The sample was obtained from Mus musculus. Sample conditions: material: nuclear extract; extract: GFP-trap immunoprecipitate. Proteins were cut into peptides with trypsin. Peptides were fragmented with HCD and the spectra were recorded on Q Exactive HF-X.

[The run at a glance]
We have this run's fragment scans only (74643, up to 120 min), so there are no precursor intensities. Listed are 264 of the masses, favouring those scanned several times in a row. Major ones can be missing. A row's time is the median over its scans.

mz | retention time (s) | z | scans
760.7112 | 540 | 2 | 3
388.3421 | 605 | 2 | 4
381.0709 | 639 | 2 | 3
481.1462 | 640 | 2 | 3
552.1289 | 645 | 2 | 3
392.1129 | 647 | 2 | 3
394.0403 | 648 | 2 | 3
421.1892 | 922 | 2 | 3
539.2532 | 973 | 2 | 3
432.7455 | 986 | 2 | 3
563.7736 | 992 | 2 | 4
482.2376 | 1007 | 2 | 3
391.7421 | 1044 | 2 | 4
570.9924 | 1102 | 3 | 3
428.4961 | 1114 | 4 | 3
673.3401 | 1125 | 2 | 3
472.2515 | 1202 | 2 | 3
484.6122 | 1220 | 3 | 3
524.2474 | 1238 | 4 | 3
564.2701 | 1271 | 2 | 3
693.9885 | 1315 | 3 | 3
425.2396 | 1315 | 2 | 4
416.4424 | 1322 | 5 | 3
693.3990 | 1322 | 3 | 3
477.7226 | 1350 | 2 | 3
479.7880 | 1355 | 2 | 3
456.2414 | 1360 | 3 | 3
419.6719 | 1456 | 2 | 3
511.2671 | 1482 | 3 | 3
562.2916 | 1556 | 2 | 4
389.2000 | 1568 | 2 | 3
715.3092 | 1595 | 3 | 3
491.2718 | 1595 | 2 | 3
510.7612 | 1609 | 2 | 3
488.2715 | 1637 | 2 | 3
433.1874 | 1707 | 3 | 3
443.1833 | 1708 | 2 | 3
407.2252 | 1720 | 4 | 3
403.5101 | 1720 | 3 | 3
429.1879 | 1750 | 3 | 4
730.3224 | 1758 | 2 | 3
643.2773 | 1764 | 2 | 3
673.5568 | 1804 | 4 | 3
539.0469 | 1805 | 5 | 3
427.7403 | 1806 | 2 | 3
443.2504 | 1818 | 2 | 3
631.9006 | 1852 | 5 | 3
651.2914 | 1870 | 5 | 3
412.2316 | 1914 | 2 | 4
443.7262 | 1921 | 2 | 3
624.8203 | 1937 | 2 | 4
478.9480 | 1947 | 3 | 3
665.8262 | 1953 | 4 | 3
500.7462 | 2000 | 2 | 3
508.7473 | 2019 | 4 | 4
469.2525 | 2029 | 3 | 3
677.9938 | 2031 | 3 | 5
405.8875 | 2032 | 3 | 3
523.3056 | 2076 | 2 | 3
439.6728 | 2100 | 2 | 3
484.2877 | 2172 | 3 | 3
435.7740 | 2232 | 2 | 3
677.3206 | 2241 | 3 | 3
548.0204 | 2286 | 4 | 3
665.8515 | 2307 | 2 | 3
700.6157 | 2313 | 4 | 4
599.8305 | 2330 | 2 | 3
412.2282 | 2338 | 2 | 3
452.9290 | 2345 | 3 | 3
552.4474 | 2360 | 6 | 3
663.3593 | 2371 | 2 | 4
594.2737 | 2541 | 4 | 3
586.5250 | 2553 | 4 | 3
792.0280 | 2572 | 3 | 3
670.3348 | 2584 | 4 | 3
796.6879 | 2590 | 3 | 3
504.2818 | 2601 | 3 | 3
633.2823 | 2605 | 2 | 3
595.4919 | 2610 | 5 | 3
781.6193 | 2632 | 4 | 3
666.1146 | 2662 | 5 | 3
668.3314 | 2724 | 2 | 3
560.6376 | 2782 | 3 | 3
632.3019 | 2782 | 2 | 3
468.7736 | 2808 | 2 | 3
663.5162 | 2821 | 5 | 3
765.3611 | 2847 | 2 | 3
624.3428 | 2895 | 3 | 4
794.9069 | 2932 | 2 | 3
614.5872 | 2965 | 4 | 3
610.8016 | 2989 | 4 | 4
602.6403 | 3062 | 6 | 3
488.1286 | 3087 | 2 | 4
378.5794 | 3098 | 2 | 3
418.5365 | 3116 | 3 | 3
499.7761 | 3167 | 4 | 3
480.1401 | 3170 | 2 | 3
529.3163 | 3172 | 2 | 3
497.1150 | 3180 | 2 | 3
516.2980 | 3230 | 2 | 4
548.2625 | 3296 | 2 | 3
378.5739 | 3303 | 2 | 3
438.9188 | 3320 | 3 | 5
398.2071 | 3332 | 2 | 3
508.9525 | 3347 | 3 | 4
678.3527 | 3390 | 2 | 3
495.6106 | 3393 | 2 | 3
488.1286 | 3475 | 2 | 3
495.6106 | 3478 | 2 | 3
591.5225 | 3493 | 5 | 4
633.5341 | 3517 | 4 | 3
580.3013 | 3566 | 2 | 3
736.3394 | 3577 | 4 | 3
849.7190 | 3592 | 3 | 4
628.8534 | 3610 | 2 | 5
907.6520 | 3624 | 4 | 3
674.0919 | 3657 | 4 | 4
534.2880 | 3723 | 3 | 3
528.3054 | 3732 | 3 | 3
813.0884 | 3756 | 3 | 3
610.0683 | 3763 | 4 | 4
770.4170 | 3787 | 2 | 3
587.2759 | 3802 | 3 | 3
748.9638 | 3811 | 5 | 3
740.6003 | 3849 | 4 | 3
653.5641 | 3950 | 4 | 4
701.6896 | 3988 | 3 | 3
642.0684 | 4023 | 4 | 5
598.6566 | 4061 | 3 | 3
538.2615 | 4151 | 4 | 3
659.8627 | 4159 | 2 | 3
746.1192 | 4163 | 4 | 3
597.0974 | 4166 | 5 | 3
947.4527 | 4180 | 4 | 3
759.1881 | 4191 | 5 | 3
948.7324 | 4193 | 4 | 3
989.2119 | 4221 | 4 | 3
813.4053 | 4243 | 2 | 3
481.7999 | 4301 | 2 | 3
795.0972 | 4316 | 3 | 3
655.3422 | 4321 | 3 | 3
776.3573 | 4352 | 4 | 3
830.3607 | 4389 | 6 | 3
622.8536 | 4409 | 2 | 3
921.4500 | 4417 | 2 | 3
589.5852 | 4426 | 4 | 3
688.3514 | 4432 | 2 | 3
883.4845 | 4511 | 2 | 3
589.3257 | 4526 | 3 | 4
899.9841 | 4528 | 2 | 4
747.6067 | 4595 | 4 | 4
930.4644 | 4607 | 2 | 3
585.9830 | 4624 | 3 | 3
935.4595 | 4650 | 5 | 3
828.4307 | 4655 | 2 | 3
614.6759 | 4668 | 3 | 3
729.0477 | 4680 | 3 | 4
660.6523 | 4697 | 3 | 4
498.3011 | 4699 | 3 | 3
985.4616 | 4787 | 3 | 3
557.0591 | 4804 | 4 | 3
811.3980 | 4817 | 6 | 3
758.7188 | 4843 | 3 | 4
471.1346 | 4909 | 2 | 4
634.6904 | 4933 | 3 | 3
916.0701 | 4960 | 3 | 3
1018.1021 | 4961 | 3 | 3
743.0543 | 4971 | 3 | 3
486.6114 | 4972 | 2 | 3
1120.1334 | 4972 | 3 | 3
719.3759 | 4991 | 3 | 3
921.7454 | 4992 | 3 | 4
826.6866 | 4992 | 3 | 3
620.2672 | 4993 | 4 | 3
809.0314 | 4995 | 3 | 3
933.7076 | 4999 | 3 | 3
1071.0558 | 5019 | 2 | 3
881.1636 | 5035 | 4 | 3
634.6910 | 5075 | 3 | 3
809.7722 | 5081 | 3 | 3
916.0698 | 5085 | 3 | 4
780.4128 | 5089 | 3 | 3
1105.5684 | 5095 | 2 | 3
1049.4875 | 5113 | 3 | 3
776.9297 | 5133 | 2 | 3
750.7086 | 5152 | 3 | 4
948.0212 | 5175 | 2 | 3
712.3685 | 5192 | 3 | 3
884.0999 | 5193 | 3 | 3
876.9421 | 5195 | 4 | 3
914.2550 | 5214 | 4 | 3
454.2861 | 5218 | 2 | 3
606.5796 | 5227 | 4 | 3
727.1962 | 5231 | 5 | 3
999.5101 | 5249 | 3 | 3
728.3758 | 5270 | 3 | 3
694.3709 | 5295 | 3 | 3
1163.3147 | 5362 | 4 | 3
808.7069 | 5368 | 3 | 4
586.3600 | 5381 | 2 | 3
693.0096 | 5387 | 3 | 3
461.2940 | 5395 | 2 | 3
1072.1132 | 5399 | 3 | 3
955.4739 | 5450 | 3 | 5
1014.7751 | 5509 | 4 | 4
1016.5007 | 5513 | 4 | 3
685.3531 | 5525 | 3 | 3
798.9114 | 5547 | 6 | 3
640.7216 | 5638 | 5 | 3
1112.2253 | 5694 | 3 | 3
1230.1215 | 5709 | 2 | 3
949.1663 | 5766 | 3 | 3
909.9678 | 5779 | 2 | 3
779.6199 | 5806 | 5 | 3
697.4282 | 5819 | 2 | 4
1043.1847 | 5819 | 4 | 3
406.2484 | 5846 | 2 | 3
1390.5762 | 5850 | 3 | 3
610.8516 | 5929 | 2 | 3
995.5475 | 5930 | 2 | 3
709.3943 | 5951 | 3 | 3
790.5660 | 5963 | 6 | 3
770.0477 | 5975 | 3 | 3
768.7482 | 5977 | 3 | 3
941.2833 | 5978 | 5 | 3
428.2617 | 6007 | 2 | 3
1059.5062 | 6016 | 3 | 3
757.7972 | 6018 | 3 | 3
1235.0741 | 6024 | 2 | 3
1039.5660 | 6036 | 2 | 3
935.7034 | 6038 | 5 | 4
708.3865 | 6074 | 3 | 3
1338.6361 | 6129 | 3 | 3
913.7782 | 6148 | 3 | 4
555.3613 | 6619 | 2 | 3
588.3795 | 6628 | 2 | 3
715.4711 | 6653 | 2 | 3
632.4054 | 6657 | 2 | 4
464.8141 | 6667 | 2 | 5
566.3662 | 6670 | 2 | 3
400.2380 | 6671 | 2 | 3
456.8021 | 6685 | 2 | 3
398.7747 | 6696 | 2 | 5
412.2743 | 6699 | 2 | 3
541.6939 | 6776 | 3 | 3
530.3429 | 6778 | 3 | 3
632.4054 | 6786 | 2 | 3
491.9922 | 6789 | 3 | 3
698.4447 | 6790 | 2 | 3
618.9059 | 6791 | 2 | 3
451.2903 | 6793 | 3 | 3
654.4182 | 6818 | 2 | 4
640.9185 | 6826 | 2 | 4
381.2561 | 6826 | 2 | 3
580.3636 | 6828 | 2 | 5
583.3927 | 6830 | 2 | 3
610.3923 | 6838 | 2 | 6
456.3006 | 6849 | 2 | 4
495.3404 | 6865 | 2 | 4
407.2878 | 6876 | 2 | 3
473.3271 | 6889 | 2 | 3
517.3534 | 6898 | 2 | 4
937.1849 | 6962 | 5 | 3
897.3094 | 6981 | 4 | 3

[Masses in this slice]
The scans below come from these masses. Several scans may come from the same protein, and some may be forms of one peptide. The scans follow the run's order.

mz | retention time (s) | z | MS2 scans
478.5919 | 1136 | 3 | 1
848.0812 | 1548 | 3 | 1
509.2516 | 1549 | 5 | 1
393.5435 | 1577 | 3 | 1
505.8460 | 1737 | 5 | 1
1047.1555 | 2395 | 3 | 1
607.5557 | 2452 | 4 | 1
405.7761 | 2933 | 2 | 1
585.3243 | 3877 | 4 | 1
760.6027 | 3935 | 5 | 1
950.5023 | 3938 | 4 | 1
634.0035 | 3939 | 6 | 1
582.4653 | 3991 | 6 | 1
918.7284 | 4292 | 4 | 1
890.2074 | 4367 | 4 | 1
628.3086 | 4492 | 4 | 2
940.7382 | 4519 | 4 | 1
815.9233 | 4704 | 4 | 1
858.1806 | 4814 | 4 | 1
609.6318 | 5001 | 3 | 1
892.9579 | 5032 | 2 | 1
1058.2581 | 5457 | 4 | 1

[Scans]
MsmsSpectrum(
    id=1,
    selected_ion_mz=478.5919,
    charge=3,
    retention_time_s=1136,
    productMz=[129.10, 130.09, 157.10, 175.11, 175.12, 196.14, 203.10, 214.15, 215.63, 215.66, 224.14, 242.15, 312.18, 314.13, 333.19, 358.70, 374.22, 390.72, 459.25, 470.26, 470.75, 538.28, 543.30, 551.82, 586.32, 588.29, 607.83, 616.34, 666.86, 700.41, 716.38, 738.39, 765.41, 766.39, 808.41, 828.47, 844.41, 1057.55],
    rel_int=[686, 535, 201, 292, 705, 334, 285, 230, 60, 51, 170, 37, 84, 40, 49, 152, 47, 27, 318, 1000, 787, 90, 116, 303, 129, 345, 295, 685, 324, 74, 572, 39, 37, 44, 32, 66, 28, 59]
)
Best match: TTEQQVRPYRR - 0.99
Protein: Protein BEX4 (Bex4, Q9CWT2)
Peaks accounted for:
* 175.11 = a2
* 175.12 = y1
* 203.10 = b2
* 314.13 = b3-H2O
* 374.22 = y5++
* 543.30 = y8-NH3++
* 551.82 = y8++
* 607.83 = y9-NH3++
* 616.34 = y9++
* 666.86 = y10++

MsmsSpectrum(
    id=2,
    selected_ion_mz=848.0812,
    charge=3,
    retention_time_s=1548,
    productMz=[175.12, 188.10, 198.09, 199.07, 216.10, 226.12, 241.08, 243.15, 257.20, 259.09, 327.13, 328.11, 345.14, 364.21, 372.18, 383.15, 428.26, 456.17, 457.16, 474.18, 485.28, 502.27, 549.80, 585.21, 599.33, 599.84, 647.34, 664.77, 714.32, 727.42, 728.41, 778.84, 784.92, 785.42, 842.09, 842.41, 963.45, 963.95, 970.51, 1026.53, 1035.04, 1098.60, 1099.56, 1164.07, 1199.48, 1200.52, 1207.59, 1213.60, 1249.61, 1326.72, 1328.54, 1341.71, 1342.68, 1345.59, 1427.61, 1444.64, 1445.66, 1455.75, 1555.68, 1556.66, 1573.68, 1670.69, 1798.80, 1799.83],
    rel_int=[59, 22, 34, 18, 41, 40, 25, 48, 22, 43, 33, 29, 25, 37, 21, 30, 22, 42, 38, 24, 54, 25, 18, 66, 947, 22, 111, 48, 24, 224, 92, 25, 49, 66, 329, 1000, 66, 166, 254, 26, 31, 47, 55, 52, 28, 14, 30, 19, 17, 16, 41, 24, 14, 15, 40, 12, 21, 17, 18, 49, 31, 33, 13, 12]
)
Best match: QSEEEPHHLEEVENKKPGGNVR - 0.99
Protein: Protein BEX4 (Bex4, Q9CWT2)
Peaks accounted for:
* 175.12 = y1
* 188.10 = a2
* 198.09 = b2-H2O
* 199.07 = b2-NH3
* 216.10 = b2
* 241.08 = int EE-H2O
* 243.15 = int NK
* 257.20 = int KK
* 259.09 = int EE
* 327.13 = b3-H2O
* 328.11 = b3-NH3
* 345.14 = b3
* 364.21 = y7++
* 372.18 = int PHH
* 428.26 = y8++
* 456.17 = b4-H2O
* 457.16 = b4-NH3
* 474.18 = b4
* 485.28 = y9++
* 502.27 = y5
* 549.80 = y10++
* 585.21 = b5-H2O
* 599.33 = y6
* 664.77 = b11-NH3++
* 714.32 = b12-NH3++
* 727.42 = y7
* 778.84 = b13-NH3++
* 784.92 = y14++
* 842.09 = prec-H2O+++
* 842.41 = prec-NH3+++
* 963.45 = b16-H2O++
* 963.95 = b16-NH3++
* 970.51 = y17++
* 1026.53 = y18-NH3++
* 1035.04 = y18++
* 1098.60 = y10
* 1099.56 = y19++
* 1164.07 = y20++
* 1199.48 = b10-NH3
* 1207.59 = y21++
* 1326.72 = y12
* 1328.54 = b11-NH3
* 1345.59 = b11
* 1427.61 = b12-NH3
* 1444.64 = b12
* 1455.75 = y13
* 1555.68 = b13-H2O
* 1556.66 = b13-NH3
* 1573.68 = b13
* 1670.69 = b14-NH3
* 1798.80 = b15-NH3

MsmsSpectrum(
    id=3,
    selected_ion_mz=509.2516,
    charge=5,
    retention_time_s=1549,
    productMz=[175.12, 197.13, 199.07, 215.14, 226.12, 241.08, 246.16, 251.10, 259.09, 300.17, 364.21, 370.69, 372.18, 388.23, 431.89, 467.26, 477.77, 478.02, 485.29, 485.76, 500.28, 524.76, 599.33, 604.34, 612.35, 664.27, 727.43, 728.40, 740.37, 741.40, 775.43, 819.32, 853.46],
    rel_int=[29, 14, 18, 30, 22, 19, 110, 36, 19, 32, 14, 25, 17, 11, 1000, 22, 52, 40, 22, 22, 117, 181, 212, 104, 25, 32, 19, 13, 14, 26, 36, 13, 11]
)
Same neutral mass as scan 2, in a different charge state and at about the same time. The peaks in common include that scan's y1, y6, y7, y7++ and y9++.
Best match: QSEEEPHHLEEVENKKPGGNVR - 0.90
Protein: Protein BEX4 (Bex4, Q9CWT2)
Peaks accounted for:
* 175.12 = y1
* 199.07 = b2-NH3
* 300.17 = y6++
* 364.21 = y7++
* 388.23 = y3
* 485.29 = y9++
* 599.33 = y6
* 727.43 = y7
* 819.32 = b7-H2O
* 853.46 = y15++

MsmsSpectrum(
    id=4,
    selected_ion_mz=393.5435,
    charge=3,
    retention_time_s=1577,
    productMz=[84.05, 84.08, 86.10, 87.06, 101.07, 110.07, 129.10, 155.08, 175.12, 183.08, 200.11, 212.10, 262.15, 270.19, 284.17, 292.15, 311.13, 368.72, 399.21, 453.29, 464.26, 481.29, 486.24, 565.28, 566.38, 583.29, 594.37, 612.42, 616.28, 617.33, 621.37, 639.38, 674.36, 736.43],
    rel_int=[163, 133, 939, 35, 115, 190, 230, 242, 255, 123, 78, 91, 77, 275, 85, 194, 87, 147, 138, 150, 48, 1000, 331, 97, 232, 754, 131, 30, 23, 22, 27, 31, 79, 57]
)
Best match: no reliable match

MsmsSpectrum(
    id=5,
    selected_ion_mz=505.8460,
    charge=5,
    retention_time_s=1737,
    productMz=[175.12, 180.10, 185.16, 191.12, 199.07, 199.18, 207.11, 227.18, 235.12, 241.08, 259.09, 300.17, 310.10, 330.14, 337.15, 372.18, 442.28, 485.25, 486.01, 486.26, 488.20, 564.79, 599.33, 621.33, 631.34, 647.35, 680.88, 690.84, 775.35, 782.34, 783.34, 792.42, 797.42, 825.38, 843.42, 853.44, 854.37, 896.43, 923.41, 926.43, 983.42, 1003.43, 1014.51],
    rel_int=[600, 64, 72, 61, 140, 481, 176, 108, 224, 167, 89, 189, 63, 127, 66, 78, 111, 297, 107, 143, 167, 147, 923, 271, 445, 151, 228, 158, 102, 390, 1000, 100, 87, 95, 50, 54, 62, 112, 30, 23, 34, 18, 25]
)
Relative to scan 3, this peptide measures about 17.03 Da lighter. Recurring here: that scan's y1, y6 and y6++.
Best match: [-17.0265]-QSEEEPHHLEEVENKKPGGNVR - 0.60
Protein: Protein BEX4 (Bex4, Q9CWT2), if the peptide is right
Peaks accounted for:
* 175.12 = y1
* 199.07 = b2
* 300.17 = y6++
* 310.10 = b3-H2O
* 372.18 = int PHH
* 485.25 = y5-NH3
* 599.33 = y6
* 647.35 = y17+++

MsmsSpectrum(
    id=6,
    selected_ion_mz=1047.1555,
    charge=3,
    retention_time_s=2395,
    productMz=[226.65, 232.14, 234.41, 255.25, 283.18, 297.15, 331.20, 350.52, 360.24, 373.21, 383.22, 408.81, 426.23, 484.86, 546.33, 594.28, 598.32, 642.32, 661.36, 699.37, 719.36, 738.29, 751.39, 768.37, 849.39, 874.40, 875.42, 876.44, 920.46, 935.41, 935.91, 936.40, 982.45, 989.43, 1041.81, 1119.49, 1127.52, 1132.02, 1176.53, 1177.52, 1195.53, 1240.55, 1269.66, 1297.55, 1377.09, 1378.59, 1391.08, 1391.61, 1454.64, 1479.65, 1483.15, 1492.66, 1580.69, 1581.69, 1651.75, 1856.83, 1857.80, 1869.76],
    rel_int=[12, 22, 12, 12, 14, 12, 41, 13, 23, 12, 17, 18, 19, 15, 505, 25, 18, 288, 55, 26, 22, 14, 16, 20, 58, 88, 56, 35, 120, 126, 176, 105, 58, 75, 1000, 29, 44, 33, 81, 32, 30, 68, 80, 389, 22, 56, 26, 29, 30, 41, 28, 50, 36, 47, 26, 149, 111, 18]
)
Best match: ASGYSFTGYFMNWVMQSHGKSLEWIGR - 0.60
Protein: Immunoglobulin heavy variable V1-20 (Ighv1-20, A0A0A6YX66), if the peptide is right
Peaks accounted for:
* 232.14 = y2
* 699.37 = y12++
* 1240.55 = b22++
* 1269.66 = y11
* 1483.15 = b26++

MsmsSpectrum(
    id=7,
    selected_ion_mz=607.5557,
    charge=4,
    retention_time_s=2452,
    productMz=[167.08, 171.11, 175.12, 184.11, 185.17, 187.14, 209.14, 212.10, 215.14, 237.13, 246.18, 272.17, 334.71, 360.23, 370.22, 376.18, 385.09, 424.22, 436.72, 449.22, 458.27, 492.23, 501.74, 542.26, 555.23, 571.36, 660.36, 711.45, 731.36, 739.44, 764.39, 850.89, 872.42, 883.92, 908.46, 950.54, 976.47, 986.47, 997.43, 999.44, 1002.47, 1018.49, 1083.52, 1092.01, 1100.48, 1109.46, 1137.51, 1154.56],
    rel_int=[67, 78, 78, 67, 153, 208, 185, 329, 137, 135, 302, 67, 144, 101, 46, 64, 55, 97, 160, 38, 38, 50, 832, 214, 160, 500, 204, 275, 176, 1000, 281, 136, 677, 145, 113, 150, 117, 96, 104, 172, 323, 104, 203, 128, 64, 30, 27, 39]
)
Best match: HVDRNEGGEDVGRFVVQGTEVK - 0.90
Protein: Protein BEX4 (Bex4, Q9CWT2)
Peaks accounted for:
* 209.14 = a2
* 237.13 = b2
* 246.18 = y2
* 376.18 = b6++
* 555.23 = b10++
* 883.92 = b16++
* 976.47 = b18++
* 1018.49 = b19-NH3++
* 1109.46 = b10

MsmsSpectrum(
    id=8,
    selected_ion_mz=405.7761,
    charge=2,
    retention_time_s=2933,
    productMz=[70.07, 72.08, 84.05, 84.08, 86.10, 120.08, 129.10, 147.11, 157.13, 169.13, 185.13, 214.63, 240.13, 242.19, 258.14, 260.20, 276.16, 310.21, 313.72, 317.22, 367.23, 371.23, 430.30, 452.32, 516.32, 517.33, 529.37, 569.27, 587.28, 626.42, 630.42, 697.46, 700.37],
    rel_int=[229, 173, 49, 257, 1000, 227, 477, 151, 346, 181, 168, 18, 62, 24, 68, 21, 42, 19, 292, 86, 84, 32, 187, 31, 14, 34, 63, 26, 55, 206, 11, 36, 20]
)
Best match: IAPVIGLK - 0.99
Protein: Ribonuclease P protein subunit p38 (Rpp38, Q80UU2)
Peaks accounted for:
* 70.07 = immonium P
* 72.08 = immonium V
* 84.08 = immonium K-NH3
* 86.10 = immonium L/I
* 129.10 = y1-H2O
* 147.11 = y1
* 157.13 = a2
* 185.13 = b2
* 242.19 = y2-H2O
* 260.20 = y2
* 310.21 = int PVI
* 313.72 = y6++
* 317.22 = y3
* 367.23 = int PVIG
* 430.30 = y4
* 529.37 = y5
* 626.42 = y6
* 697.46 = y7

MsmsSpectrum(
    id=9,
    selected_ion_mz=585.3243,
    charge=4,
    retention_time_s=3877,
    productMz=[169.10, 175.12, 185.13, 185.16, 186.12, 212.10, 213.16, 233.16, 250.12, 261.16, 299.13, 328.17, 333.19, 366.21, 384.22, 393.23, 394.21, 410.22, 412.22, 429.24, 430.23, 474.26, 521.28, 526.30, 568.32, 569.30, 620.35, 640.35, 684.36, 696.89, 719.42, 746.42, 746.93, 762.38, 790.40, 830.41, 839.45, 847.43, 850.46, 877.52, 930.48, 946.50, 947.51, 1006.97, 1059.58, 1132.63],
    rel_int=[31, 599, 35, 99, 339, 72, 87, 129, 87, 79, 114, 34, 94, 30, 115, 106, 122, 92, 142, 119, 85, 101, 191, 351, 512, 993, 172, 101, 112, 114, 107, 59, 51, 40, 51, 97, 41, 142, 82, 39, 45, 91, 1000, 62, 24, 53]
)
Best match: ALKEANGYVLFGKPMVVQFAR - 0.99
Protein: RNA-binding region-containing protein 3 (Rnpc3, Q3UZ01)
Peaks accounted for:
* 175.12 = y1
* 185.13 = b2
* 185.16 = int VL-CO
* 186.12 = int GK
* 213.16 = int VL
* 233.16 = int LF-CO
* 261.16 = int LF
* 328.17 = int PMV
* 333.19 = int FGK
* 393.23 = y3
* 474.26 = y8++
* 521.28 = y4
* 620.35 = y5
* 640.35 = y11++
* 684.36 = b7
* 696.89 = y12++
* 719.42 = y6
* 830.41 = b8-NH3
* 847.43 = b8
* 850.46 = y7
* 930.48 = y8-NH3
* 946.50 = b9
* 947.51 = y8
* 1059.58 = b10
* 1132.63 = y10

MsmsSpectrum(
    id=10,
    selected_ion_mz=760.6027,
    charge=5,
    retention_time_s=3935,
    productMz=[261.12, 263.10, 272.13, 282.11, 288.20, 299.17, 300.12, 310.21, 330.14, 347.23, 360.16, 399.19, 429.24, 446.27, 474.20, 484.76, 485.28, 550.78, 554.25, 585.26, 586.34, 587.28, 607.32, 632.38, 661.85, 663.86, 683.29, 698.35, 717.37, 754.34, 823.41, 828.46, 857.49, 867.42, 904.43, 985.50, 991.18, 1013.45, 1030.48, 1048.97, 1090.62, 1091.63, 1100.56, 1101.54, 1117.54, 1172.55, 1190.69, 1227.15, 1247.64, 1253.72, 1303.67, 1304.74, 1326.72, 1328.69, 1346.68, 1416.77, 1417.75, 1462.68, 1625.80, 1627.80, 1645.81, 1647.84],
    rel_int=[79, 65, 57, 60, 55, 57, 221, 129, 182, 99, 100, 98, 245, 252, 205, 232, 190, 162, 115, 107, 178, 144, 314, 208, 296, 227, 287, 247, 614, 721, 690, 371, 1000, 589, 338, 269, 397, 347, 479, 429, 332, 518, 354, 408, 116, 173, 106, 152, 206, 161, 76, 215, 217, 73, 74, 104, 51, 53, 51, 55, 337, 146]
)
Best match: IKDMLNIPSSASHSLHPVLLPSDVFDQPQSVGNKK - 0.90
Protein: RNA-binding region-containing protein 3 (Rnpc3, Q3UZ01)
Peaks accounted for:
* 272.13 = int PSS
* 282.11 = int PSD-H2O
* 300.12 = int PSD
* 310.21 = int PVL
* 360.16 = int DML
* 399.19 = int PSDV
* 429.24 = y8++
* 446.27 = y4
* 474.20 = int DMLN
* 484.76 = y9-NH3++
* 550.78 = y10++
* 632.38 = y6
* 698.35 = b6-NH3
* 823.41 = y15++
* 828.46 = b7
* 857.49 = y8
* 991.18 = y28+++
* 1100.56 = y10
* 1227.15 = b23++
* 1247.64 = y11
* 1328.69 = y12-H2O
* 1627.80 = b30++
* 1645.81 = y15
* 1647.84 = y31-NH3++

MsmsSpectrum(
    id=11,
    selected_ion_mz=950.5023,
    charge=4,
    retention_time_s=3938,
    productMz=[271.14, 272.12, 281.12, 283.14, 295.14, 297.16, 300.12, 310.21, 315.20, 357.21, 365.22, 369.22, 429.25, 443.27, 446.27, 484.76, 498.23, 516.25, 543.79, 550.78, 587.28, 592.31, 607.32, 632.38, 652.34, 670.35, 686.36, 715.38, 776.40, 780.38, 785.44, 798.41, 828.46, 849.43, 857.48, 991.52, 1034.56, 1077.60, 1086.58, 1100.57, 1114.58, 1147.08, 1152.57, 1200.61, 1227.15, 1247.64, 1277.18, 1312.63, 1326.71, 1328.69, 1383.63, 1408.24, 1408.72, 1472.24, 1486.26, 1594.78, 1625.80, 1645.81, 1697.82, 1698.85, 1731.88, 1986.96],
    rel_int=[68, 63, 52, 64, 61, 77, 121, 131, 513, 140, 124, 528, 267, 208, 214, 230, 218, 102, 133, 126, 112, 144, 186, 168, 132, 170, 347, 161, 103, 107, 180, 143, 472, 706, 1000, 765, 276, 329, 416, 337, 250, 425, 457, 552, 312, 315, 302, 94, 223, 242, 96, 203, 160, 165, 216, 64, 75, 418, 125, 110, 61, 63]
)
The same neutral mass as scan 10, at another charge and at about the same time. The peaks in common include that scan's y4, y6, y8, y8++, y10, y10++, y11 and y15.
Best match: IKDMLNIPSSASHSLHPVLLPSDVFDQPQSVGNKK - 0.90
Protein: RNA-binding region-containing protein 3 (Rnpc3, Q3UZ01)
Peaks accounted for:
* 272.12 = int PSS
* 300.12 = int PSD
* 310.21 = int PVL
* 357.21 = b3
* 429.25 = y8++
* 446.27 = y4
* 484.76 = y9-NH3++
* 550.78 = y10++
* 632.38 = y6
* 715.38 = b6
* 828.46 = b7
* 857.48 = y8
* 1034.56 = y19++
* 1077.60 = b20++
* 1100.57 = y10
* 1227.15 = b23++
* 1247.64 = y11
* 1328.69 = y12-H2O
* 1486.26 = y28++
* 1645.81 = y15
* 1731.88 = b16
Probable second peptide in the scan: AGAAATAGVQEPGAPGSGAQGGPGFVGWGAPAK [z=3] - b4 271.14, y3 315.20, b9 670.35, y7 686.36, b10 798.41, y11 1086.58, b14 1152.57, y13 1200.61

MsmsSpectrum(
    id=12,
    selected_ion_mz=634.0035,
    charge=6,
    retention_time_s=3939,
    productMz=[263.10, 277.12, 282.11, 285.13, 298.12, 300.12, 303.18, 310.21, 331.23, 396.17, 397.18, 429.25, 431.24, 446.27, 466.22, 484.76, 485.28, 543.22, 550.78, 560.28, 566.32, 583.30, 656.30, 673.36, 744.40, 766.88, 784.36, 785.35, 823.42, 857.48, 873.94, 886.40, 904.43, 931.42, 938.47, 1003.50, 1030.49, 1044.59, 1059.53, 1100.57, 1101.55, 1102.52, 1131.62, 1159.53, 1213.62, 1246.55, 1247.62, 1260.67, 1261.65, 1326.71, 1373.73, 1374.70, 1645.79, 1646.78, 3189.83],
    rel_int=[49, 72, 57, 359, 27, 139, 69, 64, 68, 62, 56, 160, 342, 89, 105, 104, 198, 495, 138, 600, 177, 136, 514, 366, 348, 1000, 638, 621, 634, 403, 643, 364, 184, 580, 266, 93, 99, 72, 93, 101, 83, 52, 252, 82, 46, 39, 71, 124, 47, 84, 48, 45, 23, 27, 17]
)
Same neutral mass as scan 10, in a different charge state and at about the same time. The peaks in common include scan 10's y4, y8, y8++, y10, y10++, y11, y15 and y15++.
Best match: IKDMLNIPSSASHSLHPVLLPSDVFDQPQSVGNKK - 0.60
Protein: RNA-binding region-containing protein 3 (Rnpc3, Q3UZ01), if the peptide is right
Peaks accounted for:
* 429.25 = y8++
* 446.27 = y4
* 484.76 = y9-NH3++
* 550.78 = y10++
* 823.42 = y15++
* 857.48 = y8
* 1100.57 = y10
* 1247.62 = y11
* 1645.79 = y15
* 1646.78 = y15 isotope
Probable second peptide in the scan: HFEELETIMDREKEALEQQR [z=4] - b2 285.13, y2 303.18, y3 431.24, b4 543.22, y4 560.28, b5 656.30, y5 673.36, y6 744.40, b7 886.40

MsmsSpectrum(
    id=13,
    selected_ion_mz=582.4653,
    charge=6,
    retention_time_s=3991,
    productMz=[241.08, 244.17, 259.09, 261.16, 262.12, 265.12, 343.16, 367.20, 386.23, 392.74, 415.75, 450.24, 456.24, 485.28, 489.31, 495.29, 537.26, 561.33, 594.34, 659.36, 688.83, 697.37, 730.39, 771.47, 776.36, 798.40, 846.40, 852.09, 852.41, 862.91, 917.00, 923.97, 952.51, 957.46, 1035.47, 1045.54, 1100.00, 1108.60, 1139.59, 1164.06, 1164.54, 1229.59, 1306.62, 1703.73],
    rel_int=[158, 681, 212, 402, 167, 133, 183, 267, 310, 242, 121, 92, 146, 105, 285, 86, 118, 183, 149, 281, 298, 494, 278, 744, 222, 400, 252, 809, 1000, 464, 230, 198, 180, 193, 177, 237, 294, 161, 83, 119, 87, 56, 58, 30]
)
Best match: GFGFVTYATVEEVDAAMNARPHKVDGRVVEPK - 0.90
Protein: Heterogeneous nuclear ribonucleoprotein A1 (Hnrnpa1, P49312)
Peaks accounted for:
* 244.17 = y2
* 262.12 = b3
* 392.74 = y7++
* 450.24 = y8++
* 697.37 = y19+++
* 730.39 = y20+++
* 917.00 = y16++
* 952.51 = y17++
* 1045.54 = y19++

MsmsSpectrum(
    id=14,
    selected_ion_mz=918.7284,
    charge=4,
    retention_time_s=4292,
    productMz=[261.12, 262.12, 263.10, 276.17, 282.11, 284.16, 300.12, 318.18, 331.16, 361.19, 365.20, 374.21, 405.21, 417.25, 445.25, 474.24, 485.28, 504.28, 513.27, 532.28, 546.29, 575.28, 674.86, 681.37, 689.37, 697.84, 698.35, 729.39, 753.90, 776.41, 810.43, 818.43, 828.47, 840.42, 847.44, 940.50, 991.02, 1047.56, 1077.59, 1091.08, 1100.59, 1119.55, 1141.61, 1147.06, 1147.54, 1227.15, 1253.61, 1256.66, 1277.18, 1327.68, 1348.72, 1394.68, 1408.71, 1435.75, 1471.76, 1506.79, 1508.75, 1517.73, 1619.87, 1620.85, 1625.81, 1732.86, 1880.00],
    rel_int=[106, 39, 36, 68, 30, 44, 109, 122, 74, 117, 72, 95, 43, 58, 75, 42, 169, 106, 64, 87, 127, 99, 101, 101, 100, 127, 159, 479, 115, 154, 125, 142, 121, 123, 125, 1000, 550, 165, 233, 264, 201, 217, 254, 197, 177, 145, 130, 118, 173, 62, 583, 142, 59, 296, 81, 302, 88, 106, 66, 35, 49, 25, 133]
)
Best match: IKDMLNIPSSASHSLHPVLLPSDVFDQPQSVGNK via the M+1 peak - 0.90
Protein: RNA-binding region-containing protein 3 (Rnpc3, Q3UZ01)
Peaks accounted for:
* 282.11 = int PSD-H2O
* 300.12 = int PSD
* 318.18 = y3
* 365.20 = y7++
* 417.25 = y4
* 504.28 = y5
* 532.28 = b15+++
* 729.39 = y7
* 818.43 = b23+++
* 828.47 = b7
* 840.42 = y8-NH3
* 1077.59 = b20++
* 1119.55 = y10
* 1227.15 = b23++
* 1471.76 = b27++
* 1517.73 = y14

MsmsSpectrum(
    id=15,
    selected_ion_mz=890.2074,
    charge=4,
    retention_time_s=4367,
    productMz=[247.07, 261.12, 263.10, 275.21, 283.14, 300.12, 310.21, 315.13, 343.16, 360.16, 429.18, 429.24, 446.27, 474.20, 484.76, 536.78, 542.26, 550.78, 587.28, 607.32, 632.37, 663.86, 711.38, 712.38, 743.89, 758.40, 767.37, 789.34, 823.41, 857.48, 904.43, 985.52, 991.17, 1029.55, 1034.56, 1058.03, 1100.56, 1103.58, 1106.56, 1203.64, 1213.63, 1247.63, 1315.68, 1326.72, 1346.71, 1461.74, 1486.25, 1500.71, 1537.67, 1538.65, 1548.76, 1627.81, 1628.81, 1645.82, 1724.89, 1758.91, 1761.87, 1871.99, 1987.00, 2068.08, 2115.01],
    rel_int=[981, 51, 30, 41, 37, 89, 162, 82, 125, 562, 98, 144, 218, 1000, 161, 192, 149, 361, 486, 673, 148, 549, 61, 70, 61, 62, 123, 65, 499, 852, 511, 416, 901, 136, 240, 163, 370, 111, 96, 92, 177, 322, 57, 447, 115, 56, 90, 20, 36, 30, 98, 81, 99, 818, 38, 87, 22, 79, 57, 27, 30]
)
Relative to scan 10, the neutral mass is about 241.18 Da lighter. Recurring here: that scan's y8, y8++, y10, y10++, y11, y15, y15++ and y28+++. Shifted by that mass, divided by the ion's charge: scan 10's b7 to 587.28 (b5 here), b23++ to 1106.56 (b21++ here).
Best match: DMLNIPSSASHSLHPVLLPSDVFDQPQSVGNKK - 0.99
Protein: RNA-binding region-containing protein 3 (Rnpc3, Q3UZ01)
Peaks accounted for:
* 247.07 = b2
* 263.10 = int FD
* 275.21 = y2
* 300.12 = int PSD
* 310.21 = int PVL
* 343.16 = int PSSA
* 360.16 = b3
* 429.24 = y8++
* 446.27 = y4
* 474.20 = b4
* 484.76 = y9-NH3++
* 542.26 = y10-NH3++
* 550.78 = y10++
* 587.28 = b5
* 632.37 = y6
* 823.41 = y15++
* 857.48 = y8
* 991.17 = y28+++
* 1034.56 = y19++
* 1100.56 = y10
* 1106.56 = b21++
* 1247.63 = y11
* 1346.71 = y12
* 1461.74 = y13
* 1486.25 = y28++
* 1548.76 = y14
* 1627.81 = y15-H2O
* 1628.81 = y15-NH3
* 1645.82 = y15
* 1758.91 = y16
* 1871.99 = y17
* 2068.08 = y19

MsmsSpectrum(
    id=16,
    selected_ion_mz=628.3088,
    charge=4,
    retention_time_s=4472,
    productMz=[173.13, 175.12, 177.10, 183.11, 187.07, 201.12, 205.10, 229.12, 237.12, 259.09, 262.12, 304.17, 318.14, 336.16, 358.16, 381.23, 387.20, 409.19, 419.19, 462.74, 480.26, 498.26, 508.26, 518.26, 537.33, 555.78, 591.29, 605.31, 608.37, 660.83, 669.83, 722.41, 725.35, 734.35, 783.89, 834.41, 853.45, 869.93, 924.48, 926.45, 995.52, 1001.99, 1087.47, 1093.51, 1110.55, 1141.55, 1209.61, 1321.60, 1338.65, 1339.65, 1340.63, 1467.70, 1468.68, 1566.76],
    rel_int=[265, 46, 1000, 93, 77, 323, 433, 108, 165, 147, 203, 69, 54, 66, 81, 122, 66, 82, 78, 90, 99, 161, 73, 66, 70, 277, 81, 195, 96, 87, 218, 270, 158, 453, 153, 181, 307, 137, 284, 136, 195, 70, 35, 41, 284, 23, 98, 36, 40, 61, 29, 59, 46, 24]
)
Relative to scan 13, the neutral mass is about 979.54 Da lighter. The peaks in common include scan 13's b3. Shifted by that mass, divided by the ion's charge: scan 13's y17++ to 462.74 (y8++ here), y19++ to 555.78 (y10++ here).
Best match: GFGFVTYATVEEVDAAMNARPHK - 0.99
Protein: Heterogeneous nuclear ribonucleoprotein A1 (Hnrnpa1, P49312)
Peaks accounted for:
* 173.13 = int VT-CO
* 177.10 = a2
* 183.11 = int VT-H2O
* 187.07 = int DA
* 201.12 = int VT
* 205.10 = b2
* 229.12 = int VE
* 259.09 = int EE
* 262.12 = b3
* 304.17 = int GFV
* 318.14 = int TYA-H2O
* 336.16 = int TYA
* 358.16 = int VEE
* 381.23 = y3
* 409.19 = b4
* 462.74 = y8++
* 498.26 = y9++
* 555.78 = y10++
* 591.29 = b6-H2O
* 605.31 = y11++
* 608.37 = y5
* 660.83 = y12-H2O++
* 669.83 = y12++
* 722.41 = y6
* 725.35 = y13-H2O++
* 734.35 = y13++
* 783.89 = y14++
* 834.41 = y15++
* 853.45 = y7
* 869.93 = y16++
* 924.48 = y8
* 926.45 = b9-H2O
* 995.52 = y9
* 1001.99 = y18++
* 1093.51 = y10-NH3
* 1110.55 = y10
* 1209.61 = y11
* 1338.65 = y12
* 1339.65 = y12 isotope
* 1467.70 = y13
* 1566.76 = y14

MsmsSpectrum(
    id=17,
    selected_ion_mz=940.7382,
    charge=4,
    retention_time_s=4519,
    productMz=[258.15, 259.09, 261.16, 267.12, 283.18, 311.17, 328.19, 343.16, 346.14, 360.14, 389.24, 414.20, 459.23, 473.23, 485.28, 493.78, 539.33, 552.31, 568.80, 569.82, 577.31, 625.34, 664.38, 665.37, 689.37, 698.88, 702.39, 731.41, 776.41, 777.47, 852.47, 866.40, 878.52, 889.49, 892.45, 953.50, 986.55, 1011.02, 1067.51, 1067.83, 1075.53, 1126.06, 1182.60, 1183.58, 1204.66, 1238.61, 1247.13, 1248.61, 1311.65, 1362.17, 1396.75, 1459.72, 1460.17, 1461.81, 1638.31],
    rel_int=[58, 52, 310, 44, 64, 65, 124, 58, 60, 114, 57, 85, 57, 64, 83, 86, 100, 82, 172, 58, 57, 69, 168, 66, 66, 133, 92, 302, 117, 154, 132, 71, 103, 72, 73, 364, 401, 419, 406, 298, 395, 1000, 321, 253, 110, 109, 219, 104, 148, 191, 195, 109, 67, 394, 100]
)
Best match: IFPKPNLNITEEITEDSDEIPSQFISRKELEK - 0.90
Protein: RNA-binding region-containing protein 3 (Rnpc3, Q3UZ01)
Peaks accounted for:
* 258.15 = y2-H2O
* 259.09 = int EE
* 261.16 = b2
* 283.18 = b5-H2O++
* 360.14 = int TEE
* 389.24 = y3
* 552.31 = int PNLNI
* 664.38 = int PKPNLN
* 698.88 = b12++
* 731.41 = y12++
* 852.47 = y14++
* 953.50 = y16++
* 1011.02 = y17++
* 1075.53 = y18++
* 1126.06 = y19++
* 1182.60 = y20++
* 1238.61 = y21-NH3++
* 1247.13 = y21++
* 1311.65 = y22++
* 1362.17 = y23++
* 1396.75 = b12
* 1461.81 = y12

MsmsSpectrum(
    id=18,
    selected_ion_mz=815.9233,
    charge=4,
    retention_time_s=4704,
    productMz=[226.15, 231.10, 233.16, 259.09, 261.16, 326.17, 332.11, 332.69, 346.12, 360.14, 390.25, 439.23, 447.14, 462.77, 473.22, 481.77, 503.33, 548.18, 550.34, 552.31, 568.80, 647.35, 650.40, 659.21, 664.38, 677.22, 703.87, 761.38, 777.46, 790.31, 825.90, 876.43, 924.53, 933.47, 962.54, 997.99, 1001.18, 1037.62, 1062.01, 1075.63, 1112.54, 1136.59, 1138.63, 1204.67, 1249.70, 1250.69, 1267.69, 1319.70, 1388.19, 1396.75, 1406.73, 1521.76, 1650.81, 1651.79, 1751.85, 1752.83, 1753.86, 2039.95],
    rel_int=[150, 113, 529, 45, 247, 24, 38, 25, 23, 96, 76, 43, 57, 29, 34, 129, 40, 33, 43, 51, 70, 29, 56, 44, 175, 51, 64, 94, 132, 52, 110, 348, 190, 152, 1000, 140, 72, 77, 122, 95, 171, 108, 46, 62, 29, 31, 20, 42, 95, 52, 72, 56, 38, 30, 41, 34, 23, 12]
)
Against scan 17, this peptide measures about 499.26 Da lighter. Shared peaks include that scan's b2 and b12. Shifted by that mass, divided by the ion's charge: that scan's y12 to 962.54 (y8 here), y12++ to 481.77 (y8++ here), y16++ to 703.87 (y12++ here), y17++ to 761.38 (y13++ here), y18++ to 825.90 (y14++ here).
Best match: IFPKPNLNITEEITEDSDEIPSQFISRK - 0.99
Protein: RNA-binding region-containing protein 3 (Rnpc3, Q3UZ01)
Peaks accounted for:
* 226.15 = int PK
* 231.10 = int TE
* 233.16 = a2
* 259.09 = int EE
* 261.16 = b2
* 332.11 = int EDS
* 346.12 = int TED
* 360.14 = int TEE
* 390.25 = y3
* 439.23 = int PNLN
* 447.14 = int EDSD
* 462.77 = b8++
* 473.22 = int ITEE
* 481.77 = y8++
* 503.33 = y4
* 550.34 = int PKPNL
* 552.31 = int PNLNI
* 650.40 = y5
* 664.38 = int PKPNLN
* 703.87 = y12++
* 761.38 = y13++
* 825.90 = y14++
* 876.43 = y15++
* 924.53 = b8
* 962.54 = y8
* 1037.62 = b9
* 1062.01 = y18++
* 1075.63 = y9
* 1112.54 = y19++
* 1204.67 = y10
* 1249.70 = b11-H2O
* 1250.69 = b11-NH3
* 1267.69 = b11
* 1319.70 = y11
* 1388.19 = y24++
* 1396.75 = b12
* 1406.73 = y12
* 1521.76 = y13
* 1650.81 = y14
* 1751.85 = y15

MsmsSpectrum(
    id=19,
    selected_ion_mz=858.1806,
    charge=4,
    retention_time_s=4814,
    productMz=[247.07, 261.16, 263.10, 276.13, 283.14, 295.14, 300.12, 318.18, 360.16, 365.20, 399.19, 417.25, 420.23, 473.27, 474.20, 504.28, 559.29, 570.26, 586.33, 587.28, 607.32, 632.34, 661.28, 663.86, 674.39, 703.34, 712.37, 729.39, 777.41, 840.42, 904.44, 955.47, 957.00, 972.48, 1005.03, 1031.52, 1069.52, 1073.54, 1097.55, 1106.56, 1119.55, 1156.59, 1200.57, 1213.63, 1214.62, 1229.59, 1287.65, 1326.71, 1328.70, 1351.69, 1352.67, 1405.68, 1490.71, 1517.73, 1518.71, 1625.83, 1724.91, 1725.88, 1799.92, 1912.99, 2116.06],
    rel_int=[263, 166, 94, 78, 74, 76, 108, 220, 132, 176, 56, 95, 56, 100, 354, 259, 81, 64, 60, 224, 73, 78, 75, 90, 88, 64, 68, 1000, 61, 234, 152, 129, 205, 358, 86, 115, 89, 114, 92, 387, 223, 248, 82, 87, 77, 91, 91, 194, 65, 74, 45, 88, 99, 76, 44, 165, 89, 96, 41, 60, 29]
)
Against scan 15, the neutral mass is about 128.11 Da lighter. The peaks in common include scan 15's b2, b3, b4, b5 and b21++. Moved by the same mass, divided by the ion's charge: scan 15's y8 to 729.39 (y7 here), y8++ to 365.20 (y7++ here), y11 to 1119.55 (y10 here), y15 to 1517.73 (y14 here).
Best match: DMLNIPSSASHSLHPVLLPSDVFDQPQSVGNK - 0.99
Protein: RNA-binding region-containing protein 3 (Rnpc3, Q3UZ01)
Peaks accounted for:
* 247.07 = b2
* 261.16 = y2
* 263.10 = int FD
* 300.12 = int PSD
* 318.18 = y3
* 360.16 = b3
* 365.20 = y7++
* 399.19 = int PSDV
* 417.25 = y4
* 420.23 = y8-H2O++
* 474.20 = b4
* 504.28 = y5
* 559.29 = a5
* 570.26 = b5-NH3
* 587.28 = b5
* 632.34 = y6
* 712.37 = y7-NH3
* 729.39 = y7
* 840.42 = y8-NH3
* 957.00 = b18++
* 972.48 = y9
* 1097.55 = b21-H2O++
* 1106.56 = b21++
* 1119.55 = y10
* 1490.71 = b14
* 1517.73 = y14
* 1725.88 = y16-H2O
* 1799.92 = b17
* 1912.99 = b18

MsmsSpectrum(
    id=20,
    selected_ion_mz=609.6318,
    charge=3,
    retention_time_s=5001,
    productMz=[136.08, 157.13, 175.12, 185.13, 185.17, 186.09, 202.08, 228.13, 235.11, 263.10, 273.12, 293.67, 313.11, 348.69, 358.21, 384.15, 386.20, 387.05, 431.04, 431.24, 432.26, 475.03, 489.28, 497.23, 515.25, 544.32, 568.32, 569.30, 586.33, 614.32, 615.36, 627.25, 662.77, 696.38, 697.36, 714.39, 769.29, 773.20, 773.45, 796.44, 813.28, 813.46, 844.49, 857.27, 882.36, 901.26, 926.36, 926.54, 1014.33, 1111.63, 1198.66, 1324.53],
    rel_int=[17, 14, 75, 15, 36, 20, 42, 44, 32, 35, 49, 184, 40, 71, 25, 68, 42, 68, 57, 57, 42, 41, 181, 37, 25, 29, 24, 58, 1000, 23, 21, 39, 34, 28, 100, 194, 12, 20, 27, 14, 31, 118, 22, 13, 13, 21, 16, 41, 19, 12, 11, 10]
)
Best match: none found

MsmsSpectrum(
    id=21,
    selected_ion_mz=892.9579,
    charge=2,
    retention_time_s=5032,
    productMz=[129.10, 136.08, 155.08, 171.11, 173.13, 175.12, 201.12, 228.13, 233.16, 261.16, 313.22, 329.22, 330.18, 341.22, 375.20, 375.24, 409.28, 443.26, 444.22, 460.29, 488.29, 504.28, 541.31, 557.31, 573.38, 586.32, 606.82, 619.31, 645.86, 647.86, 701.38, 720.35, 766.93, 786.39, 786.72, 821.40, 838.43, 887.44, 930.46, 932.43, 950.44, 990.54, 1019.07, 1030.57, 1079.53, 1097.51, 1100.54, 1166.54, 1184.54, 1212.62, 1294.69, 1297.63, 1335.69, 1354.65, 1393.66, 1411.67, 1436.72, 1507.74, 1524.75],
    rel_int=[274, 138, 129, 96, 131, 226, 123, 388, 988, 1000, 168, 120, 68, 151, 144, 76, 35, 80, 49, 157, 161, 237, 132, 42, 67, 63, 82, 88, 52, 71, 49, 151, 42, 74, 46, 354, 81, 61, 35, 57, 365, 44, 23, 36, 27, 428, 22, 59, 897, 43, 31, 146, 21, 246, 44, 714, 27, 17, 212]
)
Best match: LFIGGLSFETTDESLR - 0.99
Protein: Heterogeneous nuclear ribonucleoprotein A1 (Hnrnpa1, P49312)
Peaks accounted for:
* 171.11 = int IG
* 173.13 = int LS-CO
* 175.12 = y1
* 201.12 = int LS
* 228.13 = int IGG
* 233.16 = a2
* 261.16 = b2
* 341.22 = int IGGL
* 375.20 = int FIGG
* 460.29 = a5
* 488.29 = b5
* 504.28 = y4
* 619.31 = y5
* 720.35 = y6
* 821.40 = y7
* 932.43 = y8-H2O
* 950.44 = y8
* 1097.51 = y9
* 1166.54 = y10-H2O
* 1184.54 = y10
* 1297.63 = y11
* 1354.65 = y12
* 1393.66 = y13-H2O
* 1411.67 = y13
* 1524.75 = y14

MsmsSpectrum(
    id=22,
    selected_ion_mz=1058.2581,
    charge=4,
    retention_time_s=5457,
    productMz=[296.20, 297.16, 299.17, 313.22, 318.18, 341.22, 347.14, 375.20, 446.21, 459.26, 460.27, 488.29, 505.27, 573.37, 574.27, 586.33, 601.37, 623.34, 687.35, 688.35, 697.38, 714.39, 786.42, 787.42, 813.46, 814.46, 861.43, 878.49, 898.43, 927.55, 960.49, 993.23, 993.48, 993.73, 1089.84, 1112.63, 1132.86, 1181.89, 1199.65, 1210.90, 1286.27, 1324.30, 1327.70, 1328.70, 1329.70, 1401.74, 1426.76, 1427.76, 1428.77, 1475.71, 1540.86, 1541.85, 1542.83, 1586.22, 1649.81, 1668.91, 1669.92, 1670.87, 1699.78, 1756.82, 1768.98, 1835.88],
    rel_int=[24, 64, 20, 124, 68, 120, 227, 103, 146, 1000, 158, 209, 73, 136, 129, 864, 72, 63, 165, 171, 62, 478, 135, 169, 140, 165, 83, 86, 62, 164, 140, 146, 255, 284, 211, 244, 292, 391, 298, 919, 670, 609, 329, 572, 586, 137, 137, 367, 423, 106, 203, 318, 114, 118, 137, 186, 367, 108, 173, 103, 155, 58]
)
Best match: LFIGGLSFETTDESLRSHFEQWGTLTDCVVMRDPNTK - 0.90
Protein: Heterogeneous nuclear ribonucleoprotein A1 (Hnrnpa1, P49312)
Peaks accounted for:
* 459.26 = y4
* 488.29 = b5
* 573.37 = a6
* 574.27 = y5
* 601.37 = b6
* 861.43 = y7
* 960.49 = y8
* 993.23 = y35++++
* 993.48 = y35++++ isotope
* 993.73 = y35++++ 2nd isotope
* 1286.27 = y34+++
* 1586.22 = b28++
* 1649.81 = y15
* 1835.88 = y16

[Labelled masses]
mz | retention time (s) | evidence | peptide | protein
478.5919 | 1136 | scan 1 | TTEQQVRPYRR | Bex4
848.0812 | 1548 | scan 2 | QSEEEPHHLEEVENKKPGGNVR | Bex4
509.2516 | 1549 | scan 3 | QSEEEPHHLEEVENKKPGGNVR | Bex4
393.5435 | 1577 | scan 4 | unassigned | -
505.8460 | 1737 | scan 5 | [-17.0265]-QSEEEPHHLEEVENKKPGGNVR (uncertain) | Bex4, if the peptide is right
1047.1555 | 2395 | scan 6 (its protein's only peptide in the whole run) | ASGYSFTGYFMNWVMQSHGKSLEWIGR (uncertain) | Ighv1-20, if the peptide is right (rests on one peptide)
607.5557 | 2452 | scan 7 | HVDRNEGGEDVGRFVVQGTEVK | Bex4
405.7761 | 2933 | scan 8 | IAPVIGLK | Rpp38
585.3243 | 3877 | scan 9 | ALKEANGYVLFGKPMVVQFAR | Rnpc3
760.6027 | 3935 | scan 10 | IKDMLNIPSSASHSLHPVLLPSDVFDQPQSVGNKK | Rnpc3
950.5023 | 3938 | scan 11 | IKDMLNIPSSASHSLHPVLLPSDVFDQPQSVGNKK | Rnpc3
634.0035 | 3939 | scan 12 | IKDMLNIPSSASHSLHPVLLPSDVFDQPQSVGNKK (uncertain) | Rnpc3, if the peptide is right
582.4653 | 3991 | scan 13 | GFGFVTYATVEEVDAAMNARPHKVDGRVVEPK | Hnrnpa1
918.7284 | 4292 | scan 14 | IKDMLNIPSSASHSLHPVLLPSDVFDQPQSVGNK via the M+1 peak | Rnpc3
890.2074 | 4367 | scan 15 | DMLNIPSSASHSLHPVLLPSDVFDQPQSVGNKK | Rnpc3
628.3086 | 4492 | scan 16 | GFGFVTYATVEEVDAAMNARPHK | Hnrnpa1
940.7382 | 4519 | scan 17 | IFPKPNLNITEEITEDSDEIPSQFISRKELEK | Rnpc3
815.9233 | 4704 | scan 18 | IFPKPNLNITEEITEDSDEIPSQFISRK | Rnpc3
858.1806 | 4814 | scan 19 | DMLNIPSSASHSLHPVLLPSDVFDQPQSVGNK | Rnpc3
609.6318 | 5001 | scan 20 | unassigned | -
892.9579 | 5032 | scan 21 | LFIGGLSFETTDESLR | Hnrnpa1
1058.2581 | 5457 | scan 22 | LFIGGLSFETTDESLRSHFEQWGTLTDCVVMRDPNTK | Hnrnpa1

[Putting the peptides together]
- Scans 1, 2, 3 and 7: 3 peptides of Protein BEX4 (Bex4, Q9CWT2). These scans cover residues 29-50, 68-89 and 92-102 of its 118 residues. Scan 5 may belong here too.
- Scans 9, 10, 11, 14, 15, 17, 18 and 19: 7 peptides of RNA-binding region-containing protein 3 (Rnpc3, Q3UZ01). These scans cover residues 285-319, 363-394 and 480-500 of its 514 residues. Scan 12 may belong here too.
- Scans 13, 16, 21 and 22: 4 peptides of Heterogeneous nuclear ribonucleoprotein A1 (Hnrnpa1, P49312). These scans cover residues 16-52 and 56-87 of its 320 residues.